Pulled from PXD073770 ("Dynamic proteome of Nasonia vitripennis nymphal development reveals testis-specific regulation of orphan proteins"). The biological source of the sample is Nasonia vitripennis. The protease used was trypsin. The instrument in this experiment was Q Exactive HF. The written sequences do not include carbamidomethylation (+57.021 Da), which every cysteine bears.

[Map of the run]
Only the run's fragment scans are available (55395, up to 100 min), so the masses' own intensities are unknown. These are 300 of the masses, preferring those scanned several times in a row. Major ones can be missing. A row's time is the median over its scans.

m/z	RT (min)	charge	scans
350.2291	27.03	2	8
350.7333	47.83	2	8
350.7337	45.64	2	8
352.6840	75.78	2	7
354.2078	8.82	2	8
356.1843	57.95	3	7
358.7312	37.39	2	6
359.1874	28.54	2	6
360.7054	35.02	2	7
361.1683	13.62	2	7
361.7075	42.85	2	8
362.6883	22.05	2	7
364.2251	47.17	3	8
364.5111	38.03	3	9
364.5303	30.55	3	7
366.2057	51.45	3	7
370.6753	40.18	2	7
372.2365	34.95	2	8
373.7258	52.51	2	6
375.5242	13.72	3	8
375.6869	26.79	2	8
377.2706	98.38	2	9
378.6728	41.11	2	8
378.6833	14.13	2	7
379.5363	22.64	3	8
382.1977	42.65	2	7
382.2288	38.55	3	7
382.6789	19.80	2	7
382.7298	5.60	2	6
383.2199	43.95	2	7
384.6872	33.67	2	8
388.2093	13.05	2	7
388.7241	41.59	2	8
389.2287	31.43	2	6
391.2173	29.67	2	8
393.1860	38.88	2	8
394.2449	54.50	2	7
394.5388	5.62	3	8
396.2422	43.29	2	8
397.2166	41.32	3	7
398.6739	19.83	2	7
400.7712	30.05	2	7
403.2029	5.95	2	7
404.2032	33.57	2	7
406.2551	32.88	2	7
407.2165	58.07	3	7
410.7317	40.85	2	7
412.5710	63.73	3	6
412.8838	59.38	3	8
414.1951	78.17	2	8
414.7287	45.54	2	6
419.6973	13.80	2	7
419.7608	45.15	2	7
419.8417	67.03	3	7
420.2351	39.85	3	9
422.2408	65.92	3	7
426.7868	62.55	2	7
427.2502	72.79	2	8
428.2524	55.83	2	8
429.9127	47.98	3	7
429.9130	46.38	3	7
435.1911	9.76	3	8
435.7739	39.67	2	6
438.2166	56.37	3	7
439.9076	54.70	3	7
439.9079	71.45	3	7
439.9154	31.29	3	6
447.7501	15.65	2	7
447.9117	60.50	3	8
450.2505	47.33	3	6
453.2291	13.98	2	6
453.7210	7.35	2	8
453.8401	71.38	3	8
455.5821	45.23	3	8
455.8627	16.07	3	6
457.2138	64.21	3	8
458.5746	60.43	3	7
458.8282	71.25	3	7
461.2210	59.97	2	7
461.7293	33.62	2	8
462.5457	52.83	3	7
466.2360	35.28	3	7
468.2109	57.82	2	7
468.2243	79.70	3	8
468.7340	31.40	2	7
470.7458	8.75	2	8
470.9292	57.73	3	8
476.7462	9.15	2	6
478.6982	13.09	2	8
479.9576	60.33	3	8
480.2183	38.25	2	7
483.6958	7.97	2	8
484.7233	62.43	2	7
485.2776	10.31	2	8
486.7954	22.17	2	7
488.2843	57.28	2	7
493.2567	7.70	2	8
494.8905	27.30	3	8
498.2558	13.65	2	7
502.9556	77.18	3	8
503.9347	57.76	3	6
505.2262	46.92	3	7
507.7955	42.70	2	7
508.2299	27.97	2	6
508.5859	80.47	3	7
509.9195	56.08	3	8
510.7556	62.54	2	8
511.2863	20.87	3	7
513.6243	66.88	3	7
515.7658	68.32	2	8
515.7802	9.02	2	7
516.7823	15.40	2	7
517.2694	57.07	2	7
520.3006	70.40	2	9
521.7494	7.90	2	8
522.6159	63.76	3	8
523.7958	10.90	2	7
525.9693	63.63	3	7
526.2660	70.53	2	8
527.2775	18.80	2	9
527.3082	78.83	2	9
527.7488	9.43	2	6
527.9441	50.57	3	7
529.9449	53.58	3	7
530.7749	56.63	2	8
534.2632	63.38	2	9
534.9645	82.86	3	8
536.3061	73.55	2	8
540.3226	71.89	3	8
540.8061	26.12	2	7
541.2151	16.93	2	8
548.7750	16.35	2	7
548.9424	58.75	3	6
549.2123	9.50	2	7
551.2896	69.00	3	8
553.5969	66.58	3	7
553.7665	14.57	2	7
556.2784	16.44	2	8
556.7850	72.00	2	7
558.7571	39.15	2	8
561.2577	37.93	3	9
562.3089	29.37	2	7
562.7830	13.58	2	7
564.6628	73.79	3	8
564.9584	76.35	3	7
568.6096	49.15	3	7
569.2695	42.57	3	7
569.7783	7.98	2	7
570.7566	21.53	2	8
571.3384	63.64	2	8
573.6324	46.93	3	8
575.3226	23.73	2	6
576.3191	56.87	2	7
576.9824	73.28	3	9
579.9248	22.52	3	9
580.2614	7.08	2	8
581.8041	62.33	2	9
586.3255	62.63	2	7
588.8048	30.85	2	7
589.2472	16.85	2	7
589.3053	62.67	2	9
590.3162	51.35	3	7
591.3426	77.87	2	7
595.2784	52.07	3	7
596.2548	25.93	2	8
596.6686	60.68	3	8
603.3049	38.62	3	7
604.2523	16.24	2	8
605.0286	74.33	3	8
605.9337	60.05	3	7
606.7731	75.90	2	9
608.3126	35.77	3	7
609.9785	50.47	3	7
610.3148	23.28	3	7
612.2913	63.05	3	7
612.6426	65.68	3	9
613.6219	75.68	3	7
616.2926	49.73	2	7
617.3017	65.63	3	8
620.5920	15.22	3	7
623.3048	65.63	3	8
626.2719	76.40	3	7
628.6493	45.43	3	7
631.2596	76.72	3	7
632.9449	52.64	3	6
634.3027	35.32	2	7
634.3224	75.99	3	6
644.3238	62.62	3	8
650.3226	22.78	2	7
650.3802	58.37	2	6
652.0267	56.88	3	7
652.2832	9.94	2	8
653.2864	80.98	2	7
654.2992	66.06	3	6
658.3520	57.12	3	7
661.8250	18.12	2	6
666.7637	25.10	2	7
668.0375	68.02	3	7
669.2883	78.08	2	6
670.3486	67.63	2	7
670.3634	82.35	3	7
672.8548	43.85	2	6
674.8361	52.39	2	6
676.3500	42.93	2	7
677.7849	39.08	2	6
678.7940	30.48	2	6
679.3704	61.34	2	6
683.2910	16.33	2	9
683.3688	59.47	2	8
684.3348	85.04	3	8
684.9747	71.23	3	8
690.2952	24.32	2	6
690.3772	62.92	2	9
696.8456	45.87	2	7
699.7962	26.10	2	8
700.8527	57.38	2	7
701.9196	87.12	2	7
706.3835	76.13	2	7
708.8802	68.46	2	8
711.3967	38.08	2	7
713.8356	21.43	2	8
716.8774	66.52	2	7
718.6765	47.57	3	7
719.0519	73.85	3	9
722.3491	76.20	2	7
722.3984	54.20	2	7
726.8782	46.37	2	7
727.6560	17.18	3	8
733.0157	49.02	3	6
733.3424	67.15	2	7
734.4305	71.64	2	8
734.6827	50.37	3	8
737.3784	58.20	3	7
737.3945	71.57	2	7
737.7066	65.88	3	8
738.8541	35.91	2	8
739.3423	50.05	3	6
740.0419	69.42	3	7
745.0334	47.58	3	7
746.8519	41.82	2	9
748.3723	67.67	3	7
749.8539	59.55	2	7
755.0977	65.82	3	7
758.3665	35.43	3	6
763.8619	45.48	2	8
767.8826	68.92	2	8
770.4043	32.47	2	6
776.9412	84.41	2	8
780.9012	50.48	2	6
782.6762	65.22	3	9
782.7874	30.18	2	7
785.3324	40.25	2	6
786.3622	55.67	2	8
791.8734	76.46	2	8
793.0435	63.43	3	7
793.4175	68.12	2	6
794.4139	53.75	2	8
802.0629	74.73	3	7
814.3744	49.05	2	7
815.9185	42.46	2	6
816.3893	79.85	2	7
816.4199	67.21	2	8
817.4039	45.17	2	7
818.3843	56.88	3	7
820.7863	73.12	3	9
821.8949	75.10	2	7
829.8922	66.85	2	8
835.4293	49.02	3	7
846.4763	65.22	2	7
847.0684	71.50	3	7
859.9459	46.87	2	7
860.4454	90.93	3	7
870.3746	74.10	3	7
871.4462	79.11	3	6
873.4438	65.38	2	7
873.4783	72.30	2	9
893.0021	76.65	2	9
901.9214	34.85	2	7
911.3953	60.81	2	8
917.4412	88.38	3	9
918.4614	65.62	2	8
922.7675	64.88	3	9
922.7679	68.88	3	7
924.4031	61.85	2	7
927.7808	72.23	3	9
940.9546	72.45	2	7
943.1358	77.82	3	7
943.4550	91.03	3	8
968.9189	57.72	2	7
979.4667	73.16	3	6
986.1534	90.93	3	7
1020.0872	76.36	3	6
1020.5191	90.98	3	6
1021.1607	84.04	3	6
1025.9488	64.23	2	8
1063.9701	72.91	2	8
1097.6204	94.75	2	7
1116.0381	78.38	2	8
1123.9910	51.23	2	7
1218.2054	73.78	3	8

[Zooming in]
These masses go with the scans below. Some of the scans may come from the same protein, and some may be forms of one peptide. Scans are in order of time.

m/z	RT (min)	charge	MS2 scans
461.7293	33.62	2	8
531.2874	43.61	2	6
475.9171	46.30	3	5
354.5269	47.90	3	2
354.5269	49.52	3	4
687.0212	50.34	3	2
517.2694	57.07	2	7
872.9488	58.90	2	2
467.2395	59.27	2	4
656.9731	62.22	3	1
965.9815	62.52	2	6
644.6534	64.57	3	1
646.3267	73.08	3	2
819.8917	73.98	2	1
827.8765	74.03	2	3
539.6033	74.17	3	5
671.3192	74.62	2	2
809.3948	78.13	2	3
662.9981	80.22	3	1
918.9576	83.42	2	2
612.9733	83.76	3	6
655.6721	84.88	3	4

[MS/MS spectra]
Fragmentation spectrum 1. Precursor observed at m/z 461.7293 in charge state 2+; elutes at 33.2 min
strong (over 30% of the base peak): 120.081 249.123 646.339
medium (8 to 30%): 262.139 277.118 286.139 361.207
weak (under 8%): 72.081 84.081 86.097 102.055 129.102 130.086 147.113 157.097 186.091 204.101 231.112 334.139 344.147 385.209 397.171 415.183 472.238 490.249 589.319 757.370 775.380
Proposed sequence: FEGVEVDK
Probability correct: 0.99
Peak annotations: 147.113 y1 +K, 262.139 y2 +D, 361.207 y3 +V, 490.249 y4 +E, 589.319 y5 +V, 646.339 y6 +G, 775.380 y7 +E, 277.118 b2 +FE, 334.139 b3 +G, 129.102 y1-H2O, 130.086 y1-NH3, 472.238 y4-H2O, 757.370 y7-H2O, 249.123 a2, 157.097 int GV, 286.139 int EGV, 344.147 int EVD, 385.209 int GVEV, 415.183 int EGVE, 72.081 imm. V, 84.081 imm. K-NH3, 102.055 imm. E, 120.081 imm. F

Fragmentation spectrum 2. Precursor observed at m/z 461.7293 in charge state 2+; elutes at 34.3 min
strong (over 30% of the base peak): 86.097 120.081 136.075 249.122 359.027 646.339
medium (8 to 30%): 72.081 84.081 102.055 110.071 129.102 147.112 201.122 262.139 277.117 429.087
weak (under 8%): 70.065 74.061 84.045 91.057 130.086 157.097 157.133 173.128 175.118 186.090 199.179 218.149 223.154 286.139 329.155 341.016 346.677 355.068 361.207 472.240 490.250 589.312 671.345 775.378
The same precursor as scan 1. Shared peaks include scan 1's b2, y1, y2, y3, y4, y5, y6 and y7.
Proposed sequence: FEGVEVDK
Probability correct: 0.99
Peak annotations: 147.112 y1 +K, 262.139 y2 +D, 361.207 y3 +V, 490.250 y4 +E, 589.312 y5 +V, 646.339 y6 +G, 775.378 y7 +E, 277.117 b2 +FE, 129.102 y1-H2O, 130.086 y1-NH3, 472.240 y4-H2O, 249.122 a2, 157.097 int GV, 286.139 int EGV, 72.081 imm. V, 84.045 imm. E-H2O, 84.081 imm. K-NH3, 102.055 imm. E, 120.081 imm. F

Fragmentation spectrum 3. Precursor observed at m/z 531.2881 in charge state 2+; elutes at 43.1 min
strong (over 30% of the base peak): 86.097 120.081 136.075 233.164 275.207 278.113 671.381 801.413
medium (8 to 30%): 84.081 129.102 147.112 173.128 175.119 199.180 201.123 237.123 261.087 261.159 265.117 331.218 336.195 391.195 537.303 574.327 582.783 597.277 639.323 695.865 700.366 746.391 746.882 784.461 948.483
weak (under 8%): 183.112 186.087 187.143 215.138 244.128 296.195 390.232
Proposed sequence: LFTYFDKK
Probability correct: 0.99
Peak annotations: 147.112 y1 +K, 275.207 y2 +K, 390.232 y3 +D, 537.303 y4 +F, 700.366 y5 +Y, 801.413 y6 +T, 948.483 y7 +F, 261.159 b2 +LF, 129.102 y1-H2O, 233.164 a2, 237.123 int TY-CO, 244.128 int DK, 265.117 int TY, 391.195 int FDK, 84.081 imm. K-NH3, 86.097 imm. L/I, 120.081 imm. F, 136.075 imm. Y

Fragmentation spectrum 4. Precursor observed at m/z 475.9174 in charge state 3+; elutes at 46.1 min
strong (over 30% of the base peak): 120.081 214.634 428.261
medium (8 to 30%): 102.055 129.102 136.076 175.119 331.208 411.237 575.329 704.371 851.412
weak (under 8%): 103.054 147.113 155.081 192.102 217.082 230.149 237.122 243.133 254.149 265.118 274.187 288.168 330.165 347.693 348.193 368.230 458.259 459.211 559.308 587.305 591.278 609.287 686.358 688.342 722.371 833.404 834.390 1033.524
Proposed sequence: YTKSELEFPGVR
Probability correct: 0.99
Peak annotations: 175.119 y1 +R, 274.187 y2 +V, 331.208 y3 +G, 428.261 y4 +P, 214.634 y4^2+, 575.329 y5 +F, 288.168 y5^2+, 704.371 y6 +E, 1033.524 y9 +SEL, 265.118 b2 +YT, 609.287 b5 +KSE, 722.371 b6 +L, 851.412 b7 +E, 411.237 y4-NH3, 686.358 y6-H2O, 591.278 b5-H2O, 833.404 b7-H2O, 834.390 b7-NH3, 237.122 a2, 155.081 int PG, 217.082 int SE, 230.149 int TK, 243.133 int EL, 254.149 int PGV, 330.165 int SEL, 458.259 int KSEL, 102.055 imm. E, 120.081 imm. F, 136.076 imm. Y

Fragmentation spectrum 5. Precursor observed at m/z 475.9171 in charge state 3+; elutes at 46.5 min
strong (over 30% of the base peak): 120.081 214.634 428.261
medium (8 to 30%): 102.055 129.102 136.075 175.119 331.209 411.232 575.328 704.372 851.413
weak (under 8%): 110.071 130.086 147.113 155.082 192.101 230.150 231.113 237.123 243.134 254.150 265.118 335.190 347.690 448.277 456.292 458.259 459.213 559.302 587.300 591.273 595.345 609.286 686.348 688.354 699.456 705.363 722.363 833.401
Same precursor as scan 4 and at about the same time. Shared peaks include scan 4's b6, b7, y1, y3, y4, y4^2+, y5 and y6.
Proposed sequence: YTKSELEFPGVR
Probability correct: 0.99
Peak annotations: 175.119 y1 +R, 331.209 y3 +GV, 428.261 y4 +P, 214.634 y4^2+, 575.328 y5 +F, 704.372 y6 +E, 265.118 b2 +YT, 609.286 b5 +KSE, 722.363 b6 +L, 851.413 b7 +E, 411.232 y4-NH3, 591.273 b5-H2O, 833.401 b7-H2O, 237.123 a2, 155.082 int PG, 230.150 int TK, 243.134 int EL, 254.150 int PGV, 458.259 int KSEL, 102.055 imm. E, 120.081 imm. F, 136.075 imm. Y

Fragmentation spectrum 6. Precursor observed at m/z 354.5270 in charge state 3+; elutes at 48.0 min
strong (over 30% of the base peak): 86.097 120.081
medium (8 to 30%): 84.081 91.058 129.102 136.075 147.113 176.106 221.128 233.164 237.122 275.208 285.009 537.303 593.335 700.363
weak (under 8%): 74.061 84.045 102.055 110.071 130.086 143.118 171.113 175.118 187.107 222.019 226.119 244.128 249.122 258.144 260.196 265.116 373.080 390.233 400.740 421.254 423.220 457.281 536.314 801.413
The same neutral mass as scan 3, at another charge, but 5 min later. The peaks in common include scan 3's y1, y2, y3, y4, y5 and y6.
Proposed sequence: LFTYFDKK
Probability correct: 0.99
Peak annotations: 147.113 y1 +K, 74.061 y1^2+, 275.208 y2 +K, 390.233 y3 +D, 537.303 y4 +F, 700.363 y5 +Y, 801.413 y6 +T, 129.102 y1-H2O, 130.086 y1-NH3, 187.107 y3-NH3^2+, 233.164 a2, 221.128 int FT-CO, 237.122 int TY-CO, 244.128 int DK, 249.122 int FT, 265.116 int TY, 84.081 imm. K-NH3, 86.097 imm. L/I, 120.081 imm. F, 136.075 imm. Y

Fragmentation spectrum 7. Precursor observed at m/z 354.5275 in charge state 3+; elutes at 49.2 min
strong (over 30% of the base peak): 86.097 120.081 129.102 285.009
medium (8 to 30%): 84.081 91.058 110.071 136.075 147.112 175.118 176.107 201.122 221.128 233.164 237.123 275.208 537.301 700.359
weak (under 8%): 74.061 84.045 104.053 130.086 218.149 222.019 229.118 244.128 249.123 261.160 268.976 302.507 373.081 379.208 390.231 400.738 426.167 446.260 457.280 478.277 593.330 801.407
The same neutral mass as scan 3, in a different charge state, but 6 min later. Shared peaks include that scan's b2, y1, y2, y3, y4, y5 and y6.
Proposed sequence: LFTYFDKK
Probability correct: 0.99
Peak annotations: 147.112 y1 +K, 74.061 y1^2+, 275.208 y2 +K, 390.231 y3 +D, 537.301 y4 +F, 700.359 y5 +Y, 801.407 y6 +T, 261.160 b2 +LF, 129.102 y1-H2O, 130.086 y1-NH3, 233.164 a2, 221.128 int FT-CO, 244.128 int DK, 249.123 int FT, 426.167 int YFD, 84.081 imm. K-NH3, 86.097 imm. L/I, 120.081 imm. F, 136.075 imm. Y

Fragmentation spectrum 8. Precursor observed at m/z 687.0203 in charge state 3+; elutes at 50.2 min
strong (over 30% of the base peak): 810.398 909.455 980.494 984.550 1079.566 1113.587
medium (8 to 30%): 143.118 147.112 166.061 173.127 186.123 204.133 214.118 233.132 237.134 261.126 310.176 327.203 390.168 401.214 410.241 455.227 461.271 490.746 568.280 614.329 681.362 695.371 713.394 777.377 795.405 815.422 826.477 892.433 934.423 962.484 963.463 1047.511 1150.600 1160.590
Proposed sequence: KEYFINNAVAVDSFKEGK
Probability correct: 0.99
Peak annotations: 147.112 y1 +K, 204.133 y2 +G, 461.271 y4 +KE, 695.371 y6 +SF, 810.398 y7 +D, 568.280 b4, 681.362 b5 +I, 795.405 b6 +N, 909.455 b7 +N, 455.227 b7^2+, 980.494 b8 +A, 490.746 b8^2+, 1079.566 b9 +V, 1150.600 b10 +A, 186.123 y2-H2O, 892.433 b7-NH3, 962.484 b8-H2O, 963.463 b8-NH3

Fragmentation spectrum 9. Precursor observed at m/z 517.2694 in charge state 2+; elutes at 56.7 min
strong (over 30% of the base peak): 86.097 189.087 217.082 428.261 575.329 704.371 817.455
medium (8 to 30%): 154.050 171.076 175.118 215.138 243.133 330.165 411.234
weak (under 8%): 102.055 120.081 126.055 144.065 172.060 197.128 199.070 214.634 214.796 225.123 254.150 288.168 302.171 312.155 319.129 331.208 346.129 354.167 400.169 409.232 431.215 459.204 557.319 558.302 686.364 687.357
Against scan 5, this peptide measures about 392.21 Da lighter. Shared peaks include scan 5's y1, y3, y4, y4^2+, y5 and y6. Moved by the same mass: scan 5's b5 to 217.082 (b2 here), b6 to 330.165 (b3 here), b7 to 459.204 (b4 here).
Proposed sequence: SELEFPGVR
Probability correct: 0.99
Peak annotations: 175.118 y1 +R, 331.208 y3 +GV, 428.261 y4 +P, 214.634 y4^2+, 575.329 y5 +F, 288.168 y5^2+, 704.371 y6 +E, 817.455 y7 +L, 409.232 y7^2+, 217.082 b2 +SE, 330.165 b3 +L, 459.204 b4 +E, 411.234 y4-NH3, 558.302 y5-NH3, 686.364 y6-H2O, 199.070 b2-H2O, 312.155 b3-H2O, 189.087 a2, 302.171 a3, 431.215 a4, 215.138 int EL-CO, 225.123 int EL-H2O, 243.133 int EL, 254.150 int PGV, 86.097 imm. L/I, 102.055 imm. E, 120.081 imm. F

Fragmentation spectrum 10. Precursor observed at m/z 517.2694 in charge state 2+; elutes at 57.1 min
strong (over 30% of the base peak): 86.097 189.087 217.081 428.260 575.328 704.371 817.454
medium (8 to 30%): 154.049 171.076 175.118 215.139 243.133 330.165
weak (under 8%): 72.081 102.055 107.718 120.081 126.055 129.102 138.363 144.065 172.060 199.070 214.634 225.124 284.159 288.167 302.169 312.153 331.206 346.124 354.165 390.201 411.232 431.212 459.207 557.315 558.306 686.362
Same precursor as scan 9 and at about the same time. The peaks in common include that scan's y1, y3, y4, y4^2+, y5, y5^2+, y6 and y7.
Proposed sequence: SELEFPGVR
Probability correct: 0.99
Peak annotations: 175.118 y1 +R, 331.206 y3 +GV, 428.260 y4 +P, 214.634 y4^2+, 575.328 y5 +F, 288.167 y5^2+, 704.371 y6 +E, 817.454 y7 +L, 217.081 b2 +SE, 330.165 b3 +L, 459.207 b4 +E, 411.232 y4-NH3, 558.306 y5-NH3, 686.362 y6-H2O, 199.070 b2-H2O, 312.153 b3-H2O, 189.087 a2, 302.169 a3, 431.212 a4, 215.139 int EL-CO, 225.124 int EL-H2O, 243.133 int EL, 390.201 int LEF, 72.081 imm. V, 86.097 imm. L/I, 102.055 imm. E, 120.081 imm. F

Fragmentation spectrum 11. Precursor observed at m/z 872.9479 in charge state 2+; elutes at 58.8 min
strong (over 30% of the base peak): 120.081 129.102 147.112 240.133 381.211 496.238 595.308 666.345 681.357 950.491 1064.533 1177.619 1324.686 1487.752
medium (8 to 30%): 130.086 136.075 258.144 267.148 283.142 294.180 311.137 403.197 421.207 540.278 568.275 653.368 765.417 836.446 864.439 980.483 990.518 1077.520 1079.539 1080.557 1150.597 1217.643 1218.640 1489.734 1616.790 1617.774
Against scan 8, the neutral mass is about 314.16 Da lighter. The peaks in common include that scan's b4, b5, b8, b10 and y1. Moved by the same mass: scan 8's y6 to 381.211 (y3 here), y7 to 496.238 (y4 here).
Proposed sequence: KEYFINNAVAVDSFK
Probability correct: 0.99
Peak annotations: 147.112 y1 +K, 294.180 y2 +F, 381.211 y3 +S, 496.238 y4 +D, 595.308 y5 +V, 666.345 y6 +A, 765.417 y7 +V, 836.446 y8 +A, 950.491 y9 +N, 1064.533 y10 +N, 1177.619 y11 +I, 1324.686 y12 +F, 1487.752 y13 +Y, 1616.790 y14 +E, 258.144 b2 +KE, 421.207 b3 +Y, 568.275 b4 +F, 681.357 b5 +I, 980.483 b8 +NNA, 1079.539 b9 +V, 540.278 b9^2+, 1150.597 b10 +A, 129.102 y1-H2O, 130.086 y1-NH3, 240.133 b2-H2O, 403.197 b3-H2O, 653.368 a5, 864.439 precursor-NH3^2+, 283.142 int YF-CO, 311.137 int YF, 120.081 imm. F, 136.075 imm. Y

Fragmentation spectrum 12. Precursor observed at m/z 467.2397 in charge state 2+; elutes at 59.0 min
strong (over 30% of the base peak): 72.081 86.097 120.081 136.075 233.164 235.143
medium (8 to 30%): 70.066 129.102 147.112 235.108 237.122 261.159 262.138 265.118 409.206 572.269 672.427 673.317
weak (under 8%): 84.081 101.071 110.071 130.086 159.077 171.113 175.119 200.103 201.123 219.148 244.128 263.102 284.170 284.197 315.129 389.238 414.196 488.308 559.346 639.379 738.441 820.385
Compared with scan 6, this peptide measures about 128.09 Da lighter. The peaks in common include that scan's y1. Moved by the same mass: scan 6's y3 to 262.138 (y2 here), y4 to 409.206 (y3 here), y5 to 572.269 (y4 here), y6 to 673.317 (y5 here).
Proposed sequence: LFTYFDK
Probability correct: 0.99
Peak annotations: 147.112 y1 +K, 262.138 y2 +D, 409.206 y3 +F, 572.269 y4 +Y, 673.317 y5 +T, 820.385 y6 +F, 261.159 b2 +LF, 129.102 y1-H2O, 130.086 y1-NH3, 244.128 y2-H2O, 233.164 a2, 235.108 int FD-CO, 237.122 int TY-CO, 263.102 int FD, 265.118 int TY, 84.081 imm. K-NH3, 86.097 imm. L/I, 120.081 imm. F, 136.075 imm. Y

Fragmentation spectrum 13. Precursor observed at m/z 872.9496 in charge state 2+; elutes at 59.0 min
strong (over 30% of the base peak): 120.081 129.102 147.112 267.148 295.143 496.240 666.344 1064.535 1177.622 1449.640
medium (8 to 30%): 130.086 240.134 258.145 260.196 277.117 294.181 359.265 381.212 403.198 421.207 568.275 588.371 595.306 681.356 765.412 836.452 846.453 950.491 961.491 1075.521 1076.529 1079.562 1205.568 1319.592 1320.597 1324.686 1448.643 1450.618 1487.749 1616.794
Same precursor as scan 11 and at about the same time. The peaks in common include scan 11's y7, y8, y9, y10, y11, y12, y13 and y14.
Proposed sequence: KEYFINNAVAVDSFK
Probability correct: 0.99
Peak annotations: 147.112 y1 +K, 294.181 y2 +F, 381.212 y3 +S, 496.240 y4 +D, 595.306 y5 +V, 666.344 y6 +A, 765.412 y7 +V, 836.452 y8 +A, 950.491 y9 +N, 1064.535 y10 +N, 1177.622 y11 +I, 1324.686 y12 +F, 1487.749 y13 +Y, 1616.794 y14 +E, 258.145 b2 +KE, 421.207 b3 +Y, 568.275 b4 +F, 681.356 b5 +I, 129.102 y1-H2O, 130.086 y1-NH3, 240.134 b2-H2O, 403.198 b3-H2O, 120.081 imm. F
Probably co-isolated: FFEDENDEETQVLK (2+), giving 260.196 y2, 295.143 b2, 359.265 y3, 588.371 y5, 846.453 y7, 1075.521 y9, 1319.592 y11, 1448.643 y12

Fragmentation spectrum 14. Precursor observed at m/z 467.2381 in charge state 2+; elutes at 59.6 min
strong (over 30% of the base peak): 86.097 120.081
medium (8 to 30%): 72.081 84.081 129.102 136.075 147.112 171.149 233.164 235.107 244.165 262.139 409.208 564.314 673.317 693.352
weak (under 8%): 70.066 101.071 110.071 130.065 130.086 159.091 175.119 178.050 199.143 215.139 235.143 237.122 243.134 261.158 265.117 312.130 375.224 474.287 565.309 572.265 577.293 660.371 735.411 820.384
The same precursor as scan 12. Shared peaks include that scan's b2, y1, y2, y3, y4, y5 and y6.
Proposed sequence: LFTYFDK
Probability correct: 0.99
Peak annotations: 147.112 y1 +K, 262.139 y2 +D, 409.208 y3 +F, 572.265 y4 +Y, 673.317 y5 +T, 820.384 y6 +F, 261.158 b2 +LF, 129.102 y1-H2O, 130.086 y1-NH3, 233.164 a2, 237.122 int TY-CO, 265.117 int TY, 84.081 imm. K-NH3, 86.097 imm. L/I, 120.081 imm. F, 136.075 imm. Y

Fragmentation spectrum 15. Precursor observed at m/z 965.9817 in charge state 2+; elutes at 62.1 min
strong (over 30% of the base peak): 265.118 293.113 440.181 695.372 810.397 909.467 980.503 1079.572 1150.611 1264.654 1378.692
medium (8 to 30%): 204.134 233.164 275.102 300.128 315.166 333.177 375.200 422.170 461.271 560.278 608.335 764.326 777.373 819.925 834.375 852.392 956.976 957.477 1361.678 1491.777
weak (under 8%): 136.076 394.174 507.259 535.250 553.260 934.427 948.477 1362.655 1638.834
Compared with scan 8, the neutral mass is about 128.09 Da lighter. Recurring here: scan 8's y2, y4, y6 and y7. Shifted by that mass: scan 8's b4 to 440.181 (b3 here), b5 to 553.260 (b4 here), b8 to 852.392 (b7 here).
Proposed sequence: EYFINNAVAVDSFKEGK
Probability correct: 0.99
Peak annotations: 204.134 y2 +GK, 333.177 y3 +E, 461.271 y4 +K, 608.335 y5 +F, 695.372 y6 +S, 810.397 y7 +D, 909.467 y8 +V, 980.503 y9 +A, 1079.572 y10 +V, 1150.611 y11 +A, 1264.654 y12 +N, 1378.692 y13 +N, 1491.777 y14 +I, 1638.834 y15 +F, 819.925 y15^2+, 293.113 b2 +EY, 440.181 b3 +F, 553.260 b4 +I, 852.392 b7 +NNA, 315.166 y3-H2O, 1361.678 y13-NH3, 275.102 b2-H2O, 422.170 b3-H2O, 535.250 b4-H2O, 764.326 b6-NH3, 834.375 b7-H2O, 934.427 b8-NH3, 265.118 a2, 956.976 precursor-H2O^2+, 300.128 int NNA, 375.200 int FIN, 136.076 imm. Y, 957.477 precursor-H2O^2+ 13C

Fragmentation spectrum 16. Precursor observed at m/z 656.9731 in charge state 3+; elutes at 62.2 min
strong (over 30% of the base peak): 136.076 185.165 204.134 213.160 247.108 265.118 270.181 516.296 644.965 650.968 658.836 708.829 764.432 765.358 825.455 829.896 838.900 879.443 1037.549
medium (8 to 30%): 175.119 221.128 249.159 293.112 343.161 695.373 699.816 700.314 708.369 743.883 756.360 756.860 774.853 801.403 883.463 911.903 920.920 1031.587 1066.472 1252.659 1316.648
Proposed sequence: EYFINNAVAVDSFKEGK + a calcium ion in place of two protons (+37.947 Da) (site open)
Probability correct: 0.40
Runners-up: something else (0.60)
Peak annotations: 204.134 y2 +GK, 695.373 y6, 708.829 y13^2+, 765.358 y14^2+ +I, 838.900 y15^2+ +F, 293.112 b2 +EY, 911.903 b16^2+, 699.816 y13-H2O^2+, 700.314 y13-NH3^2+, 756.360 y14-H2O^2+, 756.860 y14-NH3^2+, 829.896 y15-H2O^2+, 265.118 a2, 650.968 precursor-H2O^3+, 270.181 int VAV, 136.076 imm. Y

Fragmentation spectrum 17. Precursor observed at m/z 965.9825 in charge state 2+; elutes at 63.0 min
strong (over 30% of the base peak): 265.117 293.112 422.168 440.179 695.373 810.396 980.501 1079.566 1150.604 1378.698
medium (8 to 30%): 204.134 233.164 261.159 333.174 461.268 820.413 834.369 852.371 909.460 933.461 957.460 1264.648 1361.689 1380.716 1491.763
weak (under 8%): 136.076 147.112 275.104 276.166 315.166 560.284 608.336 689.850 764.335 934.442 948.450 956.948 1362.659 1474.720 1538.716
The same precursor as scan 15. Shared peaks include that scan's y7, y8, y9, y10, y11, y12, y13 and y14.
Proposed sequence: EYFINNAVAVDSFKEGK
Probability correct: 0.99
Peak annotations: 147.112 y1 +K, 204.134 y2 +G, 333.174 y3 +E, 461.268 y4 +K, 608.336 y5 +F, 695.373 y6 +S, 810.396 y7 +D, 909.460 y8 +V, 980.501 y9 +A, 1079.566 y10 +V, 1150.604 y11 +A, 1264.648 y12 +N, 1378.698 y13 +N, 689.850 y13^2+, 1491.763 y14 +I, 293.112 b2 +EY, 440.179 b3 +F, 315.166 y3-H2O, 275.104 b2-H2O, 422.168 b3-H2O, 834.369 b7-H2O, 265.117 a2, 957.460 precursor-NH3^2+, 233.164 int FI-CO, 261.159 int FI, 136.076 imm. Y

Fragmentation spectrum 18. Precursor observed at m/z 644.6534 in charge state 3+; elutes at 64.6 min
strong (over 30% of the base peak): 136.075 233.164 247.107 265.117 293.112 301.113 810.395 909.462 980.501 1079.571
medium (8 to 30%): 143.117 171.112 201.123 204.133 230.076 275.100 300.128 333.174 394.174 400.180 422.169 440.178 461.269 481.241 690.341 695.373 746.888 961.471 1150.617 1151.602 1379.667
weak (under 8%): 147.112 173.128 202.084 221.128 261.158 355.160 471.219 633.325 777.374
Against scan 17, this peptide measures about 0.99 Da heavier. The peaks in common include scan 17's y3, y4, y6, y7, y8, y9, y10 and y11. Moved by the same mass, divided by the ion's charge: that scan's y13 to 1379.667, y13^2+ to 690.341.
Proposed sequence: EYFINN[Deamidated]AVAVDSFKEGK
Probability correct: 0.75
Runners-up: EYFIN[Deamidated]NAVAVDSFKEGK (0.20)
The site of the modification is ambiguous.
Peak annotations, assuming the first: 147.112 y1 +K, 204.133 y2 +G, 333.174 y3 +E, 461.269 y4 +K, 695.373 y6 +SF, 810.395 y7 +D, 909.462 y8 +V, 980.501 y9 +A, 1079.571 y10 +V, 1150.617 y11 +A, 633.325 y12^2+ +N[Deamidated], 1379.667 y13 +N, 690.341 y13^2+, 746.888 y14^2+ +I, 293.112 b2 +EY, 440.178 b3 +F, 275.100 b2-H2O, 422.169 b3-H2O, 265.117 a2, 143.117 int AV-CO, 171.112 int AV, 230.076 int NN[Deamidated], 233.164 int FI-CO, 261.158 int FI, 301.113 int NN[Deamidated]A, 400.180 int NN[Deamidated]AV, 136.075 imm. Y

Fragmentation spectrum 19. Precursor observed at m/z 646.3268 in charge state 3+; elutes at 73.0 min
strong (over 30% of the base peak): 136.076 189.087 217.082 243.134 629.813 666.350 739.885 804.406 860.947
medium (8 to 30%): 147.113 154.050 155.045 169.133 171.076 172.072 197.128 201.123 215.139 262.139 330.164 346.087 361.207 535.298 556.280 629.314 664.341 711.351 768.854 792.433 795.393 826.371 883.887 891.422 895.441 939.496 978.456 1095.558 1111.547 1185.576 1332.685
Against scan 9, the neutral mass is about 903.43 Da heavier. The peaks in common include scan 9's b2 and b3. Shifted by that mass, divided by the ion's charge: that scan's y4^2+ to 666.350 (y12^2+ here), y5^2+ to 739.885 (y13^2+ here), y7^2+ to 860.947 (y15^2+ here).
Proposed sequence: SELEFPGVRFEGVEVDK
Probability correct: 0.90
Peak annotations: 147.113 y1 +K, 262.139 y2 +D, 361.207 y3 +V, 666.350 y12^2+, 739.885 y13^2+ +F, 804.406 y14^2+ +E, 860.947 y15^2+ +L, 217.082 b2 +SE, 330.164 b3 +L, 629.314 y6-NH3, 795.393 y14-H2O^2+, 189.087 a2, 215.139 int EL-CO, 243.134 int EL
Probably co-isolated: GNDDDYFGDFKEFNVR (3+), giving 172.072 b2, 535.298 y4, 664.341 y5, 792.433 y6, 1111.547 y9

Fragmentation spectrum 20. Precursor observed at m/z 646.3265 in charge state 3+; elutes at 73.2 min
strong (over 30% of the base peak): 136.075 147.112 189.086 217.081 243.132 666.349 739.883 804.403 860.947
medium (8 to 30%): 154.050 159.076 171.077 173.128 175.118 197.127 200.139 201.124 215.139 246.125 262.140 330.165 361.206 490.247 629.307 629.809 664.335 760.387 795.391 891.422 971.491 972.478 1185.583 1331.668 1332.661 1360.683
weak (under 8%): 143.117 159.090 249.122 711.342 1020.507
The same precursor as scan 19 and at about the same time. Shared peaks include that scan's b3, y1, y2, y3, y12^2+, y13^2+, y14^2+ and y15^2+.
Proposed sequence: SELEFPGVRFEGVEVDK
Probability correct: 0.99
Peak annotations: 147.112 y1 +K, 262.140 y2 +D, 361.206 y3 +V, 490.247 y4 +E, 666.349 y12^2+, 739.883 y13^2+ +F, 804.403 y14^2+ +E, 860.947 y15^2+ +L, 217.081 b2 +SE, 330.165 b3 +L, 629.307 y6-NH3, 795.391 y14-H2O^2+, 189.086 a2, 215.139 int EL-CO, 243.132 int EL

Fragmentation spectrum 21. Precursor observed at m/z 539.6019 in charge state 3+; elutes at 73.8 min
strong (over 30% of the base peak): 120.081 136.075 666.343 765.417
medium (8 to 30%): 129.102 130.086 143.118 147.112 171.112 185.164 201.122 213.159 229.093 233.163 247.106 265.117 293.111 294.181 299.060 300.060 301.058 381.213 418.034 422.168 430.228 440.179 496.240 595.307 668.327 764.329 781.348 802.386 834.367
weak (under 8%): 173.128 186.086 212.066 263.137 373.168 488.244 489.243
Compared with scan 11, the neutral mass is about 128.10 Da lighter. Recurring here: that scan's y1, y2, y3, y4, y5, y6 and y7. Moved by the same mass: that scan's b3 to 293.111 (b2 here), b4 to 440.179 (b3 here).
Proposed sequence: EYFINNAVAVDSFK
Probability correct: 0.99
Peak annotations: 147.112 y1 +K, 294.181 y2 +F, 381.213 y3 +S, 496.240 y4 +D, 595.307 y5 +V, 666.343 y6 +A, 765.417 y7 +V, 293.111 b2 +EY, 440.179 b3 +F, 781.348 b6 +INN, 129.102 y1-H2O, 130.086 y1-NH3, 422.168 b3-H2O, 764.329 b6-NH3, 834.367 b7-H2O, 265.117 a2, 143.118 int AV-CO, 171.112 int AV, 186.086 int NA, 229.093 int NN, 373.168 int AVDS, 489.243 int FINN, 120.081 imm. F, 136.075 imm. Y

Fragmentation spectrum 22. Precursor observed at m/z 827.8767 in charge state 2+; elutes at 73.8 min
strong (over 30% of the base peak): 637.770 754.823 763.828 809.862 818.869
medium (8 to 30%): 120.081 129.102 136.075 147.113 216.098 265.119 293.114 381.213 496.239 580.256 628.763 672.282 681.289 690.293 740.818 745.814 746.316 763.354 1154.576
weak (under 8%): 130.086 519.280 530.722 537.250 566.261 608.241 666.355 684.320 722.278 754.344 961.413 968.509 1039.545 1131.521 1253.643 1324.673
Proposed sequence: not identified

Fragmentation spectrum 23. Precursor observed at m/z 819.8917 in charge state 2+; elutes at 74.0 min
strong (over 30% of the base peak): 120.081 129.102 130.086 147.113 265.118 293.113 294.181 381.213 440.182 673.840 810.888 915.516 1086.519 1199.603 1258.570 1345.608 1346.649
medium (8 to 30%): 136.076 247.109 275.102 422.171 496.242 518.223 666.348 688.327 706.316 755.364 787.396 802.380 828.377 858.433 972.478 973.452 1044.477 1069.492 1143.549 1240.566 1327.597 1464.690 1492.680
Proposed sequence: no reliable match

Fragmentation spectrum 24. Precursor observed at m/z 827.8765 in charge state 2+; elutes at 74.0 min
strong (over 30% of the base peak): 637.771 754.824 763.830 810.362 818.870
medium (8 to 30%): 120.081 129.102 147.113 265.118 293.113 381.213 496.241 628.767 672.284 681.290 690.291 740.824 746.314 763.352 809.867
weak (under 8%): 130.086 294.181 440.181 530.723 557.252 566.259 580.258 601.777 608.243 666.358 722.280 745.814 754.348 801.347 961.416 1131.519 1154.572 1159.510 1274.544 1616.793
Proposed sequence: unidentified

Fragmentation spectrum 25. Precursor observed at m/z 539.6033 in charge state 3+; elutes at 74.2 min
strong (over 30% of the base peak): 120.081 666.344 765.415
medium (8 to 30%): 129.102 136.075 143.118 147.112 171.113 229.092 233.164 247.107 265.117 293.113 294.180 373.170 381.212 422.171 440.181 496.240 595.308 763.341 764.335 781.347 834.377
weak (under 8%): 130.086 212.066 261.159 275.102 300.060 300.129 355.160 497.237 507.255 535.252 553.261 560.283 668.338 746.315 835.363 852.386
The same precursor as scan 21 and at about the same time. Shared peaks include scan 21's b6, y1, y2, y3, y4, y5, y6 and y7.
Proposed sequence: EYFINNAVAVDSFK
Probability correct: 0.99
Peak annotations: 147.112 y1 +K, 294.180 y2 +F, 381.212 y3 +S, 496.240 y4 +D, 595.308 y5 +V, 666.344 y6 +A, 765.415 y7 +V, 293.113 b2 +EY, 440.181 b3 +F, 553.261 b4 +I, 781.347 b6 +NN, 852.386 b7 +A, 129.102 y1-H2O, 130.086 y1-NH3, 275.102 b2-H2O, 422.171 b3-H2O, 535.252 b4-H2O, 763.341 b6-H2O, 834.377 b7-H2O, 835.363 b7-NH3, 265.117 a2, 143.118 int AV-CO, 171.113 int AV, 229.092 int NN, 233.164 int FI-CO, 261.159 int FI, 300.129 int NNA, 373.170 int AVDS, 120.081 imm. F, 136.075 imm. Y

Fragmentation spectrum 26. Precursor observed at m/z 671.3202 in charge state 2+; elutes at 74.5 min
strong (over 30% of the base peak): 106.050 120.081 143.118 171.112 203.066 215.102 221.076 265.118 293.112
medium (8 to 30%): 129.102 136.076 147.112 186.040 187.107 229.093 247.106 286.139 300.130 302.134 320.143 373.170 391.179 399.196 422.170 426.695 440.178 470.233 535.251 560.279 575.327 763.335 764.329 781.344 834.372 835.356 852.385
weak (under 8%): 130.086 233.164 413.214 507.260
Relative to scan 21, this peptide measures about 275.16 Da lighter. The peaks in common include that scan's b2, b3 and b6. Shifted by that mass: scan 21's y3 to 106.050 (y1 here), y4 to 221.076 (y2 here), y5 to 320.143 (y3 here), y6 to 391.179 (y4 here).
Proposed sequence: EYFINNAVAVDS
Probability correct: 0.99
Peak annotations: 106.050 y1 +S, 221.076 y2 +D, 320.143 y3 +V, 391.179 y4 +A, 293.112 b2 +EY, 440.178 b3 +F, 781.344 b6 +INN, 852.385 b7 +A, 203.066 y2-H2O, 302.134 y3-H2O, 373.170 y4-H2O, 422.170 b3-H2O, 535.251 b4-H2O, 763.335 b6-H2O, 764.329 b6-NH3, 834.372 b7-H2O, 835.356 b7-NH3, 265.118 a2, 143.118 int AV-CO, 171.112 int AV, 187.107 int VD-CO, 215.102 int VD, 229.093 int NN, 286.139 int AVD, 300.130 int NNA, 399.196 int NNAV, 413.214 int INNA, 120.081 imm. F, 136.076 imm. Y

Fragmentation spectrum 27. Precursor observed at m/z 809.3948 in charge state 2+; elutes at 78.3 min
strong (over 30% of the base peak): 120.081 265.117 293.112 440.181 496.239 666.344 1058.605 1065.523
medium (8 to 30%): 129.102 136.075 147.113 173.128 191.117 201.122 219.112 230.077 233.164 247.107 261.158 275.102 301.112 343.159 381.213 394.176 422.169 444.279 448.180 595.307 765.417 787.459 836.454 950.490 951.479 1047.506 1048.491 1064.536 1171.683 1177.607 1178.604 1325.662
Compared with scan 25, the neutral mass is about 0.99 Da heavier. Shared peaks include scan 25's b2, b3, y1, y3, y4, y5, y6 and y7.
Proposed sequence: EYFINN[Deamidated]AVAVDSFK
Probability correct: 0.55
Runners-up: EYFIN[Deamidated]NAVAVDSFK (0.45)
The site of the modification is ambiguous.
Peak annotations, assuming the first: 147.113 y1 +K, 381.213 y3 +SF, 496.239 y4 +D, 595.307 y5 +V, 666.344 y6 +A, 765.417 y7 +V, 836.454 y8 +A, 951.479 y9 +N[Deamidated], 1065.523 y10 +N, 1178.604 y11 +I, 1325.662 y12 +F, 293.112 b2 +EY, 440.181 b3 +F, 129.102 y1-H2O, 1047.506 y10-H2O, 1048.491 y10-NH3, 275.102 b2-H2O, 422.169 b3-H2O, 265.117 a2, 230.077 int NN[Deamidated], 233.164 int FI-CO, 261.158 int FI, 301.112 int NN[Deamidated]A, 343.159 int INN[Deamidated], 120.081 imm. F, 136.075 imm. Y

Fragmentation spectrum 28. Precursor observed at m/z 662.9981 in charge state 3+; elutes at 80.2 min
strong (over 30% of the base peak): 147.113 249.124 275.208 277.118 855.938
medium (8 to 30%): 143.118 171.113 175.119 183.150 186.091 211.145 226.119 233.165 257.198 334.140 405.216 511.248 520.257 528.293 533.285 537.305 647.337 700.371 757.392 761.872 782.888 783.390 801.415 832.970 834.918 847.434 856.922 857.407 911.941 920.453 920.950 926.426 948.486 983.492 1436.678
Compared with scan 3, this peptide measures about 925.41 Da heavier. Shared peaks include that scan's y1, y2, y4, y5, y6 and y7.
Proposed sequence: FEGVEVDKLFTYFDKK, carrying a sodium ion in place of a proton (+21.982 Da) at an undetermined site
Probability correct: 0.90
Peak annotations: 147.113 y1 +K, 275.208 y2 +K, 537.305 y4 +FD, 700.371 y5 +Y, 801.415 y6 +T, 948.486 y7 +F, 855.938 y14^2+, 920.453 y15^2+ +E, 277.118 b2 +FE, 334.140 b3 +G, 926.426 b8, 520.257 b9^2+ +L, 920.950 b15^2+, 257.198 y2-H2O, 847.434 y14-NH3^2+, 511.248 b9-H2O^2+, 911.941 b15-H2O^2+, 249.124 a2

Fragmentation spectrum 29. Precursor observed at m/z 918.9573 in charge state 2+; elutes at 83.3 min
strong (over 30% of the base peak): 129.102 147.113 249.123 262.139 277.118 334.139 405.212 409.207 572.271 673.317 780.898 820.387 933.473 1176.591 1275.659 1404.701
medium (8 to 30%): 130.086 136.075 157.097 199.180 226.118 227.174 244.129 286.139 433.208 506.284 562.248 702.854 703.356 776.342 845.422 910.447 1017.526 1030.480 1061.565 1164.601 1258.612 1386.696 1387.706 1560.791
Against scan 12, the neutral mass is about 903.44 Da heavier. Recurring here: scan 12's y1, y2, y3, y4, y5 and y6. Moved by the same mass: that scan's b2 to 1164.601 (b10 here).
Proposed sequence: FEGVEVDKLFTYFDK
Probability correct: 0.99
Peak annotations: 147.113 y1 +K, 262.139 y2 +D, 409.207 y3 +F, 572.271 y4 +Y, 673.317 y5 +T, 820.387 y6 +F, 933.473 y7 +L, 1061.565 y8 +K, 1176.591 y9 +D, 1275.659 y10 +V, 1404.701 y11 +E, 702.854 y11^2+, 1560.791 y13 +GV, 780.898 y13^2+, 845.422 y14^2+ +E, 277.118 b2 +FE, 334.139 b3 +G, 433.208 b4 +V, 562.248 b5 +E, 776.342 b7 +VD, 1017.526 b9 +KL, 1164.601 b10 +F, 129.102 y1-H2O, 130.086 y1-NH3, 244.129 y2-H2O, 1386.696 y11-H2O, 249.123 a2, 405.212 a4, 910.447 precursor-NH3^2+, 157.097 int GV, 286.139 int EGV, 136.075 imm. Y, 703.356 y11^2+ 13C, 1387.706 y11-H2O 13C

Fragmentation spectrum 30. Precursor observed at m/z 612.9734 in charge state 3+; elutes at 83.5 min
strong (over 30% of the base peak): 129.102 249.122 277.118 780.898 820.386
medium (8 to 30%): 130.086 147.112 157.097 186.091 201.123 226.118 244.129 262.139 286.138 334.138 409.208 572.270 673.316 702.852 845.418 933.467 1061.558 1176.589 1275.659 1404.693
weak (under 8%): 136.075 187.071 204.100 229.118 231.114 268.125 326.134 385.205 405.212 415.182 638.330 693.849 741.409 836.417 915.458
The same neutral mass as scan 29, at another charge and at about the same time. Recurring here: that scan's y7, y8, y9, y10, y11, y11^2+, y13^2+ and y14^2+.
Proposed sequence: FEGVEVDKLFTYFDK
Probability correct: 0.99
Peak annotations: 147.112 y1 +K, 262.139 y2 +D, 409.208 y3 +F, 572.270 y4 +Y, 673.316 y5 +T, 820.386 y6 +F, 933.467 y7 +L, 1061.558 y8 +K, 1176.589 y9 +D, 1275.659 y10 +V, 638.330 y10^2+, 1404.693 y11 +E, 702.852 y11^2+, 780.898 y13^2+ +GV, 845.418 y14^2+ +E, 277.118 b2 +FE, 334.138 b3 +G, 129.102 y1-H2O, 130.086 y1-NH3, 244.129 y2-H2O, 915.458 y7-H2O, 693.849 y11-H2O^2+, 836.417 y14-H2O^2+, 249.122 a2, 157.097 int GV, 187.071 int EG, 201.123 int VE-CO, 229.118 int VE, 286.138 int EGV, 385.205 int GVEV, 415.182 int EGVE, 136.075 imm. Y

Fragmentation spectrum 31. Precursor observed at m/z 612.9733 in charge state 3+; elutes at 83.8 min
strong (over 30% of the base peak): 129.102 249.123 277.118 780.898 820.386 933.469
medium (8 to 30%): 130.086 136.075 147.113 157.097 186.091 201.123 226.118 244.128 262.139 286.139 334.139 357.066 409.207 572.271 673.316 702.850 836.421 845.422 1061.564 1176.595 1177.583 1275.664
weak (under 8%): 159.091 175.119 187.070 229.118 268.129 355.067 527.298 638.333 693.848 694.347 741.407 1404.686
Same precursor as scan 30 and at about the same time. Recurring here: scan 30's y7, y8, y9, y10, y10^2+, y11^2+, y13^2+ and y14^2+.
Proposed sequence: FEGVEVDKLFTYFDK
Probability correct: 0.99
Peak annotations: 147.113 y1 +K, 262.139 y2 +D, 409.207 y3 +F, 572.271 y4 +Y, 673.316 y5 +T, 820.386 y6 +F, 933.469 y7 +L, 1061.564 y8 +K, 1176.595 y9 +D, 1275.664 y10 +V, 638.333 y10^2+, 702.850 y11^2+ +E, 780.898 y13^2+ +GV, 845.422 y14^2+ +E, 277.118 b2 +FE, 334.139 b3 +G, 129.102 y1-H2O, 130.086 y1-NH3, 244.128 y2-H2O, 693.848 y11-H2O^2+, 694.347 y11-NH3^2+, 836.421 y14-H2O^2+, 249.123 a2, 157.097 int GV, 187.070 int EG, 201.123 int VE-CO, 229.118 int VE, 268.129 int EGV-H2O, 286.139 int EGV, 136.075 imm. Y

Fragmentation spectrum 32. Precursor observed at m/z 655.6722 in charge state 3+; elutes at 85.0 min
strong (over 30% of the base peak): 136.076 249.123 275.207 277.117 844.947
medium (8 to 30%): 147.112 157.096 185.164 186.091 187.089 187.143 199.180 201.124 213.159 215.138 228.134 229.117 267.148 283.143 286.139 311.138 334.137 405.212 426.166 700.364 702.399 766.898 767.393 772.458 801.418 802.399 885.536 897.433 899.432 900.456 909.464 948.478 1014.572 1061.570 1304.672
Relative to scan 28, the neutral mass is about 21.98 Da lighter. Shared peaks include scan 28's b2, b3, y1, y2, y5, y6 and y7. Moved by the same mass, divided by the ion's charge: scan 28's y14^2+ to 844.947, y15^2+ to 909.464.
Proposed sequence: FEGVEVDKLFTYFDKK
Probability correct: 0.99
Peak annotations: 147.112 y1 +K, 275.207 y2 +K, 700.364 y5 +YFD, 801.418 y6 +T, 948.478 y7 +F, 1061.570 y8 +L, 1304.672 y10 +DK, 766.898 y12^2+ +EV, 844.947 y14^2+ +GV, 909.464 y15^2+ +E, 277.117 b2 +FE, 334.137 b3 +G, 900.456 y15-H2O^2+, 249.123 a2, 157.096 int GV, 201.124 int VE-CO, 229.117 int VE, 283.143 int YF-CO, 286.139 int EGV, 311.138 int YF, 426.166 int YFD, 136.076 imm. Y, 767.393 y12^2+ 13C

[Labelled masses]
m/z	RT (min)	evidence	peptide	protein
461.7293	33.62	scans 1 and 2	FEGVEVDK	Uncharacterized protein (A0A7M7IX93)
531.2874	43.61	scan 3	LFTYFDKK	Uncharacterized protein (A0A7M7IX93)
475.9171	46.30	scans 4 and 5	YTKSELEFPGVR	Uncharacterized protein (A0A7M7IX93)
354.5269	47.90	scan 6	LFTYFDKK	Uncharacterized protein (A0A7M7IX93)
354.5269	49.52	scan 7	LFTYFDKK	Uncharacterized protein (A0A7M7IX93)
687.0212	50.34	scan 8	KEYFINNAVAVDSFKEGK	Uncharacterized protein (A0A7M7IX93)
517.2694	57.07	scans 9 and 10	SELEFPGVR	Uncharacterized protein (A0A7M7IX93)
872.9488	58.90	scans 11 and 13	KEYFINNAVAVDSFK	Uncharacterized protein (A0A7M7IX93)
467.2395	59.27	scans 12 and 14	LFTYFDK	Uncharacterized protein (A0A7M7IX93)
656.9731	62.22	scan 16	EYFINNAVAVDSFKEGK with a calcium ion in place of two protons (+37.947 Da); the site is not settled (only a guess)	Uncharacterized protein (A0A7M7IX93), if the peptide is right
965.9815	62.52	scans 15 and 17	EYFINNAVAVDSFKEGK	Uncharacterized protein (A0A7M7IX93)
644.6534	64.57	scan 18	EYFINN[Deamidated]AVAVDSFKEGK (site uncertain)	Uncharacterized protein (A0A7M7IX93)
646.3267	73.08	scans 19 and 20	SELEFPGVRFEGVEVDK	Uncharacterized protein (A0A7M7IX93)
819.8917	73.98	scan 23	unknown	-
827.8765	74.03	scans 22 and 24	unknown	-
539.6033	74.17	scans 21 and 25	EYFINNAVAVDSFK	Uncharacterized protein (A0A7M7IX93)
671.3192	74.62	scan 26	EYFINNAVAVDS	Uncharacterized protein (A0A7M7IX93)
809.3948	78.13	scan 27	EYFINN[Deamidated]AVAVDSFK (site uncertain)	Uncharacterized protein (A0A7M7IX93)
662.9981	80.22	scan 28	FEGVEVDKLFTYFDKK with a sodium ion in place of a proton (+21.982 Da); the site is not settled	Uncharacterized protein (A0A7M7IX93)
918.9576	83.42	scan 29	FEGVEVDKLFTYFDK	Uncharacterized protein (A0A7M7IX93)
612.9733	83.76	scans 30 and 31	FEGVEVDKLFTYFDK	Uncharacterized protein (A0A7M7IX93)
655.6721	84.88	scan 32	FEGVEVDKLFTYFDKK	Uncharacterized protein (A0A7M7IX93)

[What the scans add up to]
- Scans 1, 2, 3, 4, 5, 6, 7, 8, 9, 10, 11, 12, 13, 14, 15, 17, 18, 19, 20, 21, 25, 26, 27, 28, 29, 30, 31 and 32: 13 peptides of Uncharacterized protein (A0A7M7IX93). These scans cover residues 451-495 of its 698 residues. Scan 16 may belong here too.